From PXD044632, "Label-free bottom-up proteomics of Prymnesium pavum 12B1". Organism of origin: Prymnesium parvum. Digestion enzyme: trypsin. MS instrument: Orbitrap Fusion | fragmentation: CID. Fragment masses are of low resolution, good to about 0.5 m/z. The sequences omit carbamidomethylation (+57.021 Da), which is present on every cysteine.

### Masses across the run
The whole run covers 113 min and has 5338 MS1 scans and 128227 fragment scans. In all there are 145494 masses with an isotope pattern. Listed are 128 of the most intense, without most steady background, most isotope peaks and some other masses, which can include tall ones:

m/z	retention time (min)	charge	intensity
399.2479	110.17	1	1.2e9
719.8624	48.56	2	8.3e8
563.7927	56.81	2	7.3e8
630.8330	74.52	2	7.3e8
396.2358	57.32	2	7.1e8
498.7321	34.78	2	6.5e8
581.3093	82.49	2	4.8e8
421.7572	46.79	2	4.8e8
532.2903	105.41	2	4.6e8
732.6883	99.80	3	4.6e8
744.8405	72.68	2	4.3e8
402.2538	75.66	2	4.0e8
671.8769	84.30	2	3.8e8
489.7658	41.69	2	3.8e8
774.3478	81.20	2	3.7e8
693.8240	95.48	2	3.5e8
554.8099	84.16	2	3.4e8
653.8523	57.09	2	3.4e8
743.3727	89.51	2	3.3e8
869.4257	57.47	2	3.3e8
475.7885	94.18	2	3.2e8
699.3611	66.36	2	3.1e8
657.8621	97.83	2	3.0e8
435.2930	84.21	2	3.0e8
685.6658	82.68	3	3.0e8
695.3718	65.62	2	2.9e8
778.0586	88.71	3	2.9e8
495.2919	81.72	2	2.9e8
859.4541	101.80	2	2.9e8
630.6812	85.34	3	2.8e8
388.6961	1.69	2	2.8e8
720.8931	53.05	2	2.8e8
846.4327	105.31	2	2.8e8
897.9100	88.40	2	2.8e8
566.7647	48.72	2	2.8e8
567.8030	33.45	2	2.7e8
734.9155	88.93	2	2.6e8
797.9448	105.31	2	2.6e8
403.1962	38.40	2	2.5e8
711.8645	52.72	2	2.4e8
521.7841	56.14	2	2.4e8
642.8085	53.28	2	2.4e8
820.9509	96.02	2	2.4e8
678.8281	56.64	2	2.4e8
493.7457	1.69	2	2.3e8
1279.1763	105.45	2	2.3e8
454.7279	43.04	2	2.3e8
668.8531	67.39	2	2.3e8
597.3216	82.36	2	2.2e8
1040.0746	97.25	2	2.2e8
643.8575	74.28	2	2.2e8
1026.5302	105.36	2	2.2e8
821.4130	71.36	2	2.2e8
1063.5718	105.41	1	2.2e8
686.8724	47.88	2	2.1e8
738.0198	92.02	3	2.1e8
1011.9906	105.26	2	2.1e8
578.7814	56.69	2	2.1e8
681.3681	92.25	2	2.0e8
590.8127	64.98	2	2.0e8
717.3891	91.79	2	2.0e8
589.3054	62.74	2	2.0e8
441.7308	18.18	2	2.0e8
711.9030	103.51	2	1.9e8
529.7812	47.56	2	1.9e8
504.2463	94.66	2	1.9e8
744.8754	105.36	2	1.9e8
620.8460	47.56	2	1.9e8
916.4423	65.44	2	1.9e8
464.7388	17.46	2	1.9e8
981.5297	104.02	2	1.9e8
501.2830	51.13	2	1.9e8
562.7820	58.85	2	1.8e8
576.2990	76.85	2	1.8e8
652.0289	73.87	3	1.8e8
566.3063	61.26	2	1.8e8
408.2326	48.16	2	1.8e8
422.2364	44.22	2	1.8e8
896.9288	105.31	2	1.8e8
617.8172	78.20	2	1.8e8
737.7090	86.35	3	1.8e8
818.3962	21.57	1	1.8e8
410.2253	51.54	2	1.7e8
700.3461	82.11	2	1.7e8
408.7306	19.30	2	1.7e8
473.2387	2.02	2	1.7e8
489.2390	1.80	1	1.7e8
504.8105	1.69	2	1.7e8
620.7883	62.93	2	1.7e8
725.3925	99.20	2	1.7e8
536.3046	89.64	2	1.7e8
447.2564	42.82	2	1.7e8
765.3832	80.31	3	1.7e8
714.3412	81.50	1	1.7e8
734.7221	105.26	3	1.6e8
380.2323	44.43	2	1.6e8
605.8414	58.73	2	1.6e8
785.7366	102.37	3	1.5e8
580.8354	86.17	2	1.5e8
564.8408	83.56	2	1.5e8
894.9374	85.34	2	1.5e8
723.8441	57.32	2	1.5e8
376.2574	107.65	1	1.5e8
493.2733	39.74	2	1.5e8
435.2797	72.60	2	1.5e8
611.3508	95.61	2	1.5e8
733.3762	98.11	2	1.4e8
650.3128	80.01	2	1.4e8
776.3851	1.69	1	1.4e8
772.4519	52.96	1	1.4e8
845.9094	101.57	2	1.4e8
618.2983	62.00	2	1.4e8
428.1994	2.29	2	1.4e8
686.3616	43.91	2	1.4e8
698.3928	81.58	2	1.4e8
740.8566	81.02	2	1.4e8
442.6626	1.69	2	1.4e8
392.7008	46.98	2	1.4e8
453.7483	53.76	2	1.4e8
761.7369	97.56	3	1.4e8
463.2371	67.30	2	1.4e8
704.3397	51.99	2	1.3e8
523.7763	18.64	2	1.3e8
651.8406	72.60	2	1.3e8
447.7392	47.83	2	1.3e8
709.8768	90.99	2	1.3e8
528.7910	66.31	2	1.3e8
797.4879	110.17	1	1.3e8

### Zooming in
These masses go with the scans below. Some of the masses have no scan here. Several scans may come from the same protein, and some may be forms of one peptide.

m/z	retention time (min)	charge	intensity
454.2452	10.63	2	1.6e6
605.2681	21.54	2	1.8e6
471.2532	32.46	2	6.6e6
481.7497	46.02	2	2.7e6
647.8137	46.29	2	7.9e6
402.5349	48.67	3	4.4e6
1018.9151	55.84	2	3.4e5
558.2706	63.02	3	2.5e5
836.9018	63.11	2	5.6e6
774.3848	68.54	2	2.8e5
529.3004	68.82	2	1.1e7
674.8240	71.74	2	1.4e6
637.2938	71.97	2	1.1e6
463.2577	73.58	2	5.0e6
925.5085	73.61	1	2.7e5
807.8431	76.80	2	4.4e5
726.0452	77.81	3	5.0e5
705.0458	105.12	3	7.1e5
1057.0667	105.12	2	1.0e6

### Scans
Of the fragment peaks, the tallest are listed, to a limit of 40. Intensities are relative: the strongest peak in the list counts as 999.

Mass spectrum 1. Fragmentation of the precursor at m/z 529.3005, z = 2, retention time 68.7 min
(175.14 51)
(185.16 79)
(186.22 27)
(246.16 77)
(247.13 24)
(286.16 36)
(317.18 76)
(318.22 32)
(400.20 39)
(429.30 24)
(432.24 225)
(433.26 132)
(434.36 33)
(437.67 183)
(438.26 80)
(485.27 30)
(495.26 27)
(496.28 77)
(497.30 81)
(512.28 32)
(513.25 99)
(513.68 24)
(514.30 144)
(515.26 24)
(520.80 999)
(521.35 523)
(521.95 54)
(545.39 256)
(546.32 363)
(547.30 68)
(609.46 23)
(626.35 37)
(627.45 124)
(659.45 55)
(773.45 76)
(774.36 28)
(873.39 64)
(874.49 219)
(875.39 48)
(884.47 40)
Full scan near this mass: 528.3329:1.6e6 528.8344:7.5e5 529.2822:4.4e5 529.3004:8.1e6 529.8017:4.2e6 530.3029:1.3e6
Fragment annotation:
- 175.14: y1
- 246.16: y2
- 317.18: y3
- 432.24: y4
- 545.39: y5
- 873.39: y8
- 437.67: y8++
- 185.16: b2
- 286.16: b3
- 400.20: b4
- 513.25: b5
- 626.35: b6
- 495.26: b5-H2O
- 496.28: b5-NH3
- 609.46: b6-NH3
- 485.27: a5
Best candidate: LATNLLDAAR (99%)
Source protein: AP-2 complex subunit alpha (AB1Y20_018415, A0AB34JRK4)

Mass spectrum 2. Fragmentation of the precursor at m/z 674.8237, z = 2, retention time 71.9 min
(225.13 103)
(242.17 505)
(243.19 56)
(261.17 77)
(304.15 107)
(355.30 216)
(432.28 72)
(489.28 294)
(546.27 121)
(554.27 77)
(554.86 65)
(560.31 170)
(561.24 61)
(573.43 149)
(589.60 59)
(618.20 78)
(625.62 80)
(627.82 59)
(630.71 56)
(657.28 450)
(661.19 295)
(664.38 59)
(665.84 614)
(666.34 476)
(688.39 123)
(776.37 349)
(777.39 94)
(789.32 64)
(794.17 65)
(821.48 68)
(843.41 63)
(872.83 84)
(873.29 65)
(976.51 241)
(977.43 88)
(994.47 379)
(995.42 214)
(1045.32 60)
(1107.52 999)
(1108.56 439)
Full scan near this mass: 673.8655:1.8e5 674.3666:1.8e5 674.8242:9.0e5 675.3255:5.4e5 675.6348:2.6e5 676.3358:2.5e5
Fragment annotation: -
Best candidate: no confident match

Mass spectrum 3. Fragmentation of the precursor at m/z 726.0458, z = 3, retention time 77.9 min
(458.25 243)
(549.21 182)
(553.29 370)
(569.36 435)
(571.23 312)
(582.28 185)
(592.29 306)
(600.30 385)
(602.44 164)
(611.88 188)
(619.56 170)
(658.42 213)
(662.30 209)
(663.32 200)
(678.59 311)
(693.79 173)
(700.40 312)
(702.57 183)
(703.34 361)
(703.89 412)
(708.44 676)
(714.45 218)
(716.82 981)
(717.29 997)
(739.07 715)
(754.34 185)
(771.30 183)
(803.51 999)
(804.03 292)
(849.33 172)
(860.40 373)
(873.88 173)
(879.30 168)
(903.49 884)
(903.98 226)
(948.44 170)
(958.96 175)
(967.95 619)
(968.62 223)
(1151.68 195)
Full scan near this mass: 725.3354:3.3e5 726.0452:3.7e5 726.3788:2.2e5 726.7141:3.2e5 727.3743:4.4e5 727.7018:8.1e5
Fragment annotation:
- 553.29: y4
- 582.28: y10++
- 739.07: y13++
- 803.51: y14++
- 860.40: y15++
- 903.49: y16++
- 967.95: y17++
- 702.57: y19+++
- 458.25: b5
- 571.23: b6
- 700.40: b7
- 771.30: b8
- 662.30: b13++
- 703.34: y12++ or b14-H2O++
Best candidate: AAVESLEANQVPLTEAQLHR (90%)
Source protein: Amino acid transporter transmembrane domain-containing protein (AB1Y20_005261, A0AB34J5Q2)

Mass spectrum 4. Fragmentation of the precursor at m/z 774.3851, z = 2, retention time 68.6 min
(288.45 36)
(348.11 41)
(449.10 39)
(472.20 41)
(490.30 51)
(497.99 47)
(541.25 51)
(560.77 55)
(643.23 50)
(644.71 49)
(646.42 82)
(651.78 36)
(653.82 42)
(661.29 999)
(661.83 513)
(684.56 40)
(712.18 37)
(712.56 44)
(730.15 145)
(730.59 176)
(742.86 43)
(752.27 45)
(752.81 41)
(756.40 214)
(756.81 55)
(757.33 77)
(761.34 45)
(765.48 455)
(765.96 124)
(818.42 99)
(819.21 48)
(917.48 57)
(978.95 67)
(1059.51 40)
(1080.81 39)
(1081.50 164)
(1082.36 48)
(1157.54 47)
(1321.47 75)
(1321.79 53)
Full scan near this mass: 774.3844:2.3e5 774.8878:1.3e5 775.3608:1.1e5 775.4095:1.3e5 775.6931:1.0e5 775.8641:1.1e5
Fragment annotation:
- 490.30: y4
- 646.42: y6
- 761.34: y7
- 818.42: y8
- 1321.47: y13
- 661.29: y13++
- 730.59: b7
- 1157.54: b12
- 472.20: y4-H2O
- 712.56: b7-H2O
- 765.48: precursor-H2O++
Best candidate: LLPSSTMGDGVVSER (99%)
Source protein: Sucrose phosphatase-like domain-containing protein (AB1Y20_009788, A0AB34K2H9)

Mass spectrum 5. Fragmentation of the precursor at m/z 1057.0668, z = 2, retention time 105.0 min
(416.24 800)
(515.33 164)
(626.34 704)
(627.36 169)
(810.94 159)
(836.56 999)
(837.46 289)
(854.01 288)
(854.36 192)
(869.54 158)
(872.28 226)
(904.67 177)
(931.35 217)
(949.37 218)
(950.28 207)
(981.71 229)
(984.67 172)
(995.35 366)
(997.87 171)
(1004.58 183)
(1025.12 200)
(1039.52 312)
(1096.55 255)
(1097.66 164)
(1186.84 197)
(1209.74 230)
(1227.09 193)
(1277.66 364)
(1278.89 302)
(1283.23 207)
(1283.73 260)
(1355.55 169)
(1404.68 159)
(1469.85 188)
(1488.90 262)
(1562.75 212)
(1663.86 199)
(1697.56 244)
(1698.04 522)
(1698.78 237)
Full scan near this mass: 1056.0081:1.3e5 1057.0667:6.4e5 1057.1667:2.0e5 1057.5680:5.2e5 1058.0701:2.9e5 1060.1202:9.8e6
Fragment annotation:
- 416.24: y4
- 626.34: y6
- 836.56: y8
- 949.37: y9
- 1096.55: y10
- 1209.74: y11
- 1562.75: y14
- 810.94: y15++
- 854.01: y16++
- 1277.66: b12
- 1698.04: b16
- 1469.85: b14-H2O
- 627.36: y6 isotope
- 837.46: y8 isotope
- 1097.66: y10 isotope
Best candidate: FSTASGPQQLM[Oxidation]LPLPLPATK (90%)
Source protein: AP-2 complex subunit alpha (AB1Y20_018415, A0AB34JRK4)

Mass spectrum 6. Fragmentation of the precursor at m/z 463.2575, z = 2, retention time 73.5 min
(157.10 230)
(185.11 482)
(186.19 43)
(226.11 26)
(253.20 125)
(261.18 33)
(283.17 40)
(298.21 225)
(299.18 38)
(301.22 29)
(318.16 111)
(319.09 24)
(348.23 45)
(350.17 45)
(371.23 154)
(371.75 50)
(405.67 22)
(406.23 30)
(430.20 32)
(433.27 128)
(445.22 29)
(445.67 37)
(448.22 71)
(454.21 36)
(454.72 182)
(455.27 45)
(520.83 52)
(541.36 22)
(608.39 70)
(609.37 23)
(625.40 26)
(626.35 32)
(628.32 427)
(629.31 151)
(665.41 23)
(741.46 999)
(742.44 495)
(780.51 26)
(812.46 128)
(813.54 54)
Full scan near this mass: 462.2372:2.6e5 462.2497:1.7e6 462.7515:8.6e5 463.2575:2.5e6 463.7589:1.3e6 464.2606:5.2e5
Fragment annotation:
- 261.18: y2
- 318.16: y3
- 628.32: y5
- 741.46: y6
- 371.23: y6++
- 812.46: y7
- 185.11: b2
- 298.21: b3
- 608.39: b5
- 665.41: b6
- 301.22: y3-NH3
- 448.22: y4-NH3
- 157.10: a2
- 433.27: a4
- 609.37: b5 isotope
- 629.31: y5 isotope
- 742.44: y6 isotope
- 813.54: y7 isotope
Best candidate: LALYFGNK (99%)
Source protein: AP-2 complex subunit alpha (AB1Y20_018415, A0AB34JRK4)

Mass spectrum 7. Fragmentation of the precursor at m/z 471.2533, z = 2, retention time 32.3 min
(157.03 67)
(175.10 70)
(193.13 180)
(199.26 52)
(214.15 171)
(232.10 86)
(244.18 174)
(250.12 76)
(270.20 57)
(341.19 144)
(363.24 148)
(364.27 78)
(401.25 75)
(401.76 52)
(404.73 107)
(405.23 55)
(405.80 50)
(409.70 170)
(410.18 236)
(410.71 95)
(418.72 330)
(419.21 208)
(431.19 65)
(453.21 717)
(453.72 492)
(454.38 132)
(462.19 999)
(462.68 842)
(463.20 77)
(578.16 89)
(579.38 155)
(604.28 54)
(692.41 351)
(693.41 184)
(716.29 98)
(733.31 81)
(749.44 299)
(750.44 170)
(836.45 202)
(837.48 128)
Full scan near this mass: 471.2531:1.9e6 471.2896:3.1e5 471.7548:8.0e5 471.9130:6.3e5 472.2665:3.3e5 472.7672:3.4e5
Fragment annotation:
- 193.13: y2
- 250.12: y3
- 363.24: y4
- 578.16: y6
- 364.27: b3
- 579.38: b5
- 692.41: b6
- 749.44: b7
- 836.45: b8
- 418.72: b8++
- 175.10: y2-H2O
- 232.10: y3-H2O
- 199.26: a2
- 462.19: precursor-H2O++
- 693.41: b6 isotope
- 750.44: b7 isotope
- 837.48: b8 isotope
Best candidate: LLHSQLGSS (99%)
Source protein: AP-2 complex subunit alpha (AB1Y20_018415, A0AB34JRK4)

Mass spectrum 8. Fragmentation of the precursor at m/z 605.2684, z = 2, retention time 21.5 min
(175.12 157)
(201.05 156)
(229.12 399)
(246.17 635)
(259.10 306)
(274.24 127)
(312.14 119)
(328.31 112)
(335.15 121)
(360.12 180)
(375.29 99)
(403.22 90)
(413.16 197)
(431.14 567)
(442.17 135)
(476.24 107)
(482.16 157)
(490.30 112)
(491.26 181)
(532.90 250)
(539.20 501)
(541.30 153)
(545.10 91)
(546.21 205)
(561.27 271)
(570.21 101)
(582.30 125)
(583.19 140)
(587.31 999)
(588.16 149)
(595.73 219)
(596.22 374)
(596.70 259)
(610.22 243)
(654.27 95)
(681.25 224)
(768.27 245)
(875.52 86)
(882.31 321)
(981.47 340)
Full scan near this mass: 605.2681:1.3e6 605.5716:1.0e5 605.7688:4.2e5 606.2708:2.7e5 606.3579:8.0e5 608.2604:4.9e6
Fragment annotation:
- 175.12: y1
- 335.15: y2
- 482.16: y3
- 539.20: y4
- 610.22: y5
- 681.25: y6
- 768.27: y7
- 882.31: y8
- 981.47: y9
- 491.26: y9++
- 229.12: b2
- 328.31: b3
- 442.17: b4
- 582.30: b6-H2O
- 583.19: b6-NH3
- 654.27: b7-NH3
- 201.05: a2
- 596.22: precursor-H2O++
Best candidate: VEVNSAAGM[Oxidation]CR (99%)
Source protein: AP-2 complex subunit alpha (AB1Y20_018415, A0AB34JRK4)

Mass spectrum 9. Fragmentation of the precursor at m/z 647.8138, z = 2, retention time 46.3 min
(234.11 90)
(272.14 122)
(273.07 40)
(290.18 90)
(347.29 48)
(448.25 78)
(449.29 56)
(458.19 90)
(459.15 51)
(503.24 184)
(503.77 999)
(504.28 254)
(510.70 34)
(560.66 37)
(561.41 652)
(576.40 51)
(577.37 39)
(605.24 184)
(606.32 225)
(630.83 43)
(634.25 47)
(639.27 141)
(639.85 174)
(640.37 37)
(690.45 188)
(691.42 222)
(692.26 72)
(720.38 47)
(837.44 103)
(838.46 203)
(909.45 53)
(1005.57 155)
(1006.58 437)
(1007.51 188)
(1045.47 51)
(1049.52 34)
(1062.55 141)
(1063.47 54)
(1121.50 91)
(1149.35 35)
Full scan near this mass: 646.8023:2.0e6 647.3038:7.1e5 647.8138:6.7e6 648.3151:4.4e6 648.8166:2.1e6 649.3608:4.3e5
Fragment annotation:
- 234.11: y2
- 347.29: y3
- 448.25: y4
- 576.40: y5
- 690.45: y6
- 837.44: y7
- 1005.57: y9
- 503.24: y9++
- 290.18: b3
- 458.19: b5
- 605.24: b6
- 272.14: b3-H2O
Best candidate: SSDPAFNQTLSK (99%)
Source protein: AP-2 complex subunit alpha (AB1Y20_018415, A0AB34JRK4)

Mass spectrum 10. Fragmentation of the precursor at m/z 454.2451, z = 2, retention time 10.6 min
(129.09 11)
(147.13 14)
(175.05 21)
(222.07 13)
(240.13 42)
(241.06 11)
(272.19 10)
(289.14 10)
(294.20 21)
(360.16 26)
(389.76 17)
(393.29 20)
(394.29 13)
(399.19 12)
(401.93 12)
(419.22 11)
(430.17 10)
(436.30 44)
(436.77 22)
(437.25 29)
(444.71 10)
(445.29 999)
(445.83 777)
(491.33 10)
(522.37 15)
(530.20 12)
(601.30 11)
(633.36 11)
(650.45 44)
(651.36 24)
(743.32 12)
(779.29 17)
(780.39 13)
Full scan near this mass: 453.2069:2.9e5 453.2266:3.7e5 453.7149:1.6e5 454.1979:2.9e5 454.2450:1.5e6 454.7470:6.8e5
Fragment annotation:
- 294.20: y2
- 650.45: y5
- 240.13: b2-H2O
- 445.29: precursor-H2O++
- 651.36: y5 isotope
Best candidate: EKQEVFK (99%)
Source protein: AP-2 complex subunit alpha (AB1Y20_018415, A0AB34JRK4)

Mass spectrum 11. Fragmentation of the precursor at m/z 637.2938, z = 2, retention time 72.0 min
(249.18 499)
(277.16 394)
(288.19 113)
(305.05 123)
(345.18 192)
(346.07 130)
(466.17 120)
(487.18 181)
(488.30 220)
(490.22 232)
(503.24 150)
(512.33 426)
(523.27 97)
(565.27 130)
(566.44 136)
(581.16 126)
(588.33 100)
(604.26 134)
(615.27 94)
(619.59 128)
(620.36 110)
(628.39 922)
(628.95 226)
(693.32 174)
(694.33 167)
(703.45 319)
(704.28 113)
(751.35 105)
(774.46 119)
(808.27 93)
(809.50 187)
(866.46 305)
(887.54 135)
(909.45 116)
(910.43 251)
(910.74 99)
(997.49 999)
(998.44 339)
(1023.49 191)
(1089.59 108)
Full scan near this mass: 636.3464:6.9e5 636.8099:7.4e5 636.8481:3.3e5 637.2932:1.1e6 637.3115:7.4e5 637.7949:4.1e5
Fragment annotation:
- 305.05: y3
- 490.22: y5
- 751.35: y7
- 866.46: y8
- 997.49: y9
- 277.16: b2
- 523.27: b4
- 288.19: y3-NH3
- 249.18: a2
- 628.39: precursor-H2O++
- 998.44: y9 isotope
Best candidate: YLMDNFANSAK (99%)
Source protein: Uncharacterized protein (AB1Y20_000735, A0AB34K5N0)

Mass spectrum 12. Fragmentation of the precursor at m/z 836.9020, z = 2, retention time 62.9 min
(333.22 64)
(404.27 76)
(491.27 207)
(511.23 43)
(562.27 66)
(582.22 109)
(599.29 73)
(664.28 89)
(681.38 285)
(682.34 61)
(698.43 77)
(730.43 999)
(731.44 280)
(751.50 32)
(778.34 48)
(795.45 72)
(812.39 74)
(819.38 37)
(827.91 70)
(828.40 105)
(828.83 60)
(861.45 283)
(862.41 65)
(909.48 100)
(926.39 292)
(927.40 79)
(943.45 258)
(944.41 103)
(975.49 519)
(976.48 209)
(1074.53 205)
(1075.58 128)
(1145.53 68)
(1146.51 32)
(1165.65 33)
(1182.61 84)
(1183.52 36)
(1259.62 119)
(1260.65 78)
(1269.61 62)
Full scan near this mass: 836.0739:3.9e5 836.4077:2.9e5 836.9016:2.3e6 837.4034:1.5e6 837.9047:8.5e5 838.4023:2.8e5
Fragment annotation:
- 333.22: y3
- 404.27: y4
- 491.27: y5
- 562.27: y6
- 730.43: y8
- 861.45: y9
- 975.49: y10
- 1074.53: y11
- 1145.53: y12
- 1259.62: y13
- 751.50: y15++
- 599.29: b6
- 698.43: b7
- 812.39: b8
- 943.45: b9
- 1182.61: b12
- 1269.61: b13
- 511.23: b5-NH3
- 582.22: b6-NH3
- 681.38: b7-NH3
- 795.45: b8-NH3
- 926.39: b9-NH3
- 1165.65: b12-NH3
- 827.91: precursor-H2O++
- 682.34: b7-NH3 isotope
- 731.44: y8 isotope
- 862.41: y9 isotope
- 927.40: b9-NH3 isotope
- 944.41: b9 isotope
- 976.48: y10 isotope
- 1075.58: y11 isotope
- 1146.51: y12 isotope
- 1183.52: b12 isotope
- 1260.65: y13 isotope
Best candidate: GNLENAVNMPAASAGTR (99%)
Source protein: AP-2 complex subunit alpha (AB1Y20_018415, A0AB34JRK4)

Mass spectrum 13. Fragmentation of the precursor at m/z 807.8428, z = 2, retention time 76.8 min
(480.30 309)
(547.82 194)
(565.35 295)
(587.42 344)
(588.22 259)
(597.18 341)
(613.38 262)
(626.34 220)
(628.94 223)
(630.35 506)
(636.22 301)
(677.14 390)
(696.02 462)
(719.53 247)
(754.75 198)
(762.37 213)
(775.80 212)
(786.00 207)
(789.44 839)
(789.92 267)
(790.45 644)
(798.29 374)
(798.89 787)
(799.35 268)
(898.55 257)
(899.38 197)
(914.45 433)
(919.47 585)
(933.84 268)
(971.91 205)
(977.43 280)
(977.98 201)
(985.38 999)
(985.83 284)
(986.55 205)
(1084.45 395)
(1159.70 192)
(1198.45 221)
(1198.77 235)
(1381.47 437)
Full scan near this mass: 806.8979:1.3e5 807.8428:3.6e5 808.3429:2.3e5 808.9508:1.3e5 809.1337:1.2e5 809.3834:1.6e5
Fragment annotation:
- 565.35: y5
- 636.22: y6
- 914.45: y8
- 985.38: y9
- 1084.45: y10
- 1198.77: y11
- 630.35: b6
- 613.38: b6-NH3
- 798.89: precursor-H2O++
Best candidate: DMGLNVAM[Oxidation]MADSTSR (85%); or none of these (15%)
Source protein: H(+)-transporting two-sector ATPase (AB1Y20_014614, A0AB34IDL3)

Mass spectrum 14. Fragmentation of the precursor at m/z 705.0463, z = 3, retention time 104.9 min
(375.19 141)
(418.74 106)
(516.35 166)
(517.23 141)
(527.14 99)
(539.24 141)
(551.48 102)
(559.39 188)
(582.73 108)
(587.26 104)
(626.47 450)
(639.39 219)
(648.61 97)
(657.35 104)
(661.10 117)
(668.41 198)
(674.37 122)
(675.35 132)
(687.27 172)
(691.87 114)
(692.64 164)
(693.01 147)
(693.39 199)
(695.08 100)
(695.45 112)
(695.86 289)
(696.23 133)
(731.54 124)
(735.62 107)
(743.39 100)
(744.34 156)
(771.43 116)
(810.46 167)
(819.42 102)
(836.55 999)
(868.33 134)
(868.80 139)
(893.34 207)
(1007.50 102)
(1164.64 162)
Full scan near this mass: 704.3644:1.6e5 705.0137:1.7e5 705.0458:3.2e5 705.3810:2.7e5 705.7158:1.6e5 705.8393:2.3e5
The same neutral mass as scan 5, in a different charge state and at about the same time. Recurring here: scan 5's y6, y8 and y15++.
Fragment annotation:
- 626.47: y6
- 836.55: y8
- 810.46: y15++
- 551.48: b6
- 1164.64: b11
- 582.73: b11++
- 639.39: b12++
- 744.34: b14++
- 735.62: b14-H2O++
Best candidate: FSTASGPQQLM[Oxidation]LPLPLPATK (90%)
Source protein: AP-2 complex subunit alpha (AB1Y20_018415, A0AB34JRK4)

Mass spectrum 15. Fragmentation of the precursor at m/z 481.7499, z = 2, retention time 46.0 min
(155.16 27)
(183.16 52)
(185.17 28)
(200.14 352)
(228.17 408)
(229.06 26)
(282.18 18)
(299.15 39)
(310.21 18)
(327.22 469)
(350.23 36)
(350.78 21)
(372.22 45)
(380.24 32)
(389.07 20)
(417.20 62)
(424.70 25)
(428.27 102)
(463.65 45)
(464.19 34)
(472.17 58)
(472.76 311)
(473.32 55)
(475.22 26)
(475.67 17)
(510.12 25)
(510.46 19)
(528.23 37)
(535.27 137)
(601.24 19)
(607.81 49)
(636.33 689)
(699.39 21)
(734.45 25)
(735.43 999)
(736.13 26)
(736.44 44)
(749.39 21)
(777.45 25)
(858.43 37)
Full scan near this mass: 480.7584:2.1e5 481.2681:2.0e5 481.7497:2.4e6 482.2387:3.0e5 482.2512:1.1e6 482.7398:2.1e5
Fragment annotation: -
Best candidate: no reliable match

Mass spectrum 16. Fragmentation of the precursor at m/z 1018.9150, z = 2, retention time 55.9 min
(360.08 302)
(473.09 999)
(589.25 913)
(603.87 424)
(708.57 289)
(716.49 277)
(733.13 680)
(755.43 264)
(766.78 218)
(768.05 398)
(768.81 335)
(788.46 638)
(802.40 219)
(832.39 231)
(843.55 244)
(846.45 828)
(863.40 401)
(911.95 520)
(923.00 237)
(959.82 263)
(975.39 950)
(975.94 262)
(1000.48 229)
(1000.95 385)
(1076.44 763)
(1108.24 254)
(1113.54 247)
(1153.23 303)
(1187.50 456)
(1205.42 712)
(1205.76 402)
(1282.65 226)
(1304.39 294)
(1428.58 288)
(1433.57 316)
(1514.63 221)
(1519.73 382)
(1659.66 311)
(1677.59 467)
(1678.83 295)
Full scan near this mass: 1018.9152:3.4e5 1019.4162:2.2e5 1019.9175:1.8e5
Fragment annotation:
- 360.08: y3
- 589.25: y6
- 846.45: y8
- 975.39: y9
- 1076.44: y10
- 1205.42: y11
- 1304.39: y12
- 1433.57: y13
- 911.95: y16++
- 473.09: b4
- 733.13: b6
- 832.39: b7
- 1677.59: b15
- 1659.66: b15-H2O
- 923.00: b17-H2O++
Best candidate: [Acetyl]-GDEEMEVETEEKGGDGQR (99%)
Source protein: RING-type domain-containing protein (AB1Y20_020791, A0AB34JW93)

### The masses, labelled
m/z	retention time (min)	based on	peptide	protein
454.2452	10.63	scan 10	EKQEVFK	AP-2 complex subunit alpha (A0AB34JRK4)
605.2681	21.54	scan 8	VEVNSAAGM[Oxidation]CR	AP-2 complex subunit alpha (A0AB34JRK4)
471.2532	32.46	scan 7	LLHSQLGSS	AP-2 complex subunit alpha (A0AB34JRK4)
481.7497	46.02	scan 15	no label	-
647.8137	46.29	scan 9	SSDPAFNQTLSK	AP-2 complex subunit alpha (A0AB34JRK4)
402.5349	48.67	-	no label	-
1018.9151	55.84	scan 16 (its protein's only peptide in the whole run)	[Acetyl]-GDEEMEVETEEKGGDGQR	RING-type domain-containing protein (A0AB34JW93) (rests on one peptide)
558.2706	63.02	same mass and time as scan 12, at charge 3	GNLENAVNMPAASAGTR	AP-2 complex subunit alpha (A0AB34JRK4)
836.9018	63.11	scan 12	GNLENAVNMPAASAGTR	AP-2 complex subunit alpha (A0AB34JRK4)
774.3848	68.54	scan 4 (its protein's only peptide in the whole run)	LLPSSTMGDGVVSER	Sucrose phosphatase-like domain-containing protein (A0AB34K2H9) (rests on one peptide)
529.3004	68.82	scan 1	LATNLLDAAR	AP-2 complex subunit alpha (A0AB34JRK4)
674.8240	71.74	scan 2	no label	-
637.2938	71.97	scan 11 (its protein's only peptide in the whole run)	YLMDNFANSAK	Uncharacterized protein (A0AB34K5N0) (rests on one peptide)
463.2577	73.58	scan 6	LALYFGNK	AP-2 complex subunit alpha (A0AB34JRK4)
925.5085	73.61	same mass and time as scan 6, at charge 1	LALYFGNK	AP-2 complex subunit alpha (A0AB34JRK4)
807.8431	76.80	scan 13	DMGLNVAM[Oxidation]MADSTSR	H(+)-transporting two-sector ATPase (A0AB34IDL3)
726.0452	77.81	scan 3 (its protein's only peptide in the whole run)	AAVESLEANQVPLTEAQLHR	Amino acid transporter transmembrane domain-containing protein (A0AB34J5Q2) (rests on one peptide)
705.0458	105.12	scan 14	FSTASGPQQLM[Oxidation]LPLPLPATK	AP-2 complex subunit alpha (A0AB34JRK4)
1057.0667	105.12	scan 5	FSTASGPQQLM[Oxidation]LPLPLPATK	AP-2 complex subunit alpha (A0AB34JRK4)

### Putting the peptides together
- Scans 1, 5, 6, 7, 8, 9, 10, 12 and 14: 8 peptides of AP-2 complex subunit alpha (AB1Y20_018415, A0AB34JRK4). These scans cover residues 607-623, 782-789, 846-865, 888-904, 952-962 and 967-987 of its 987 residues.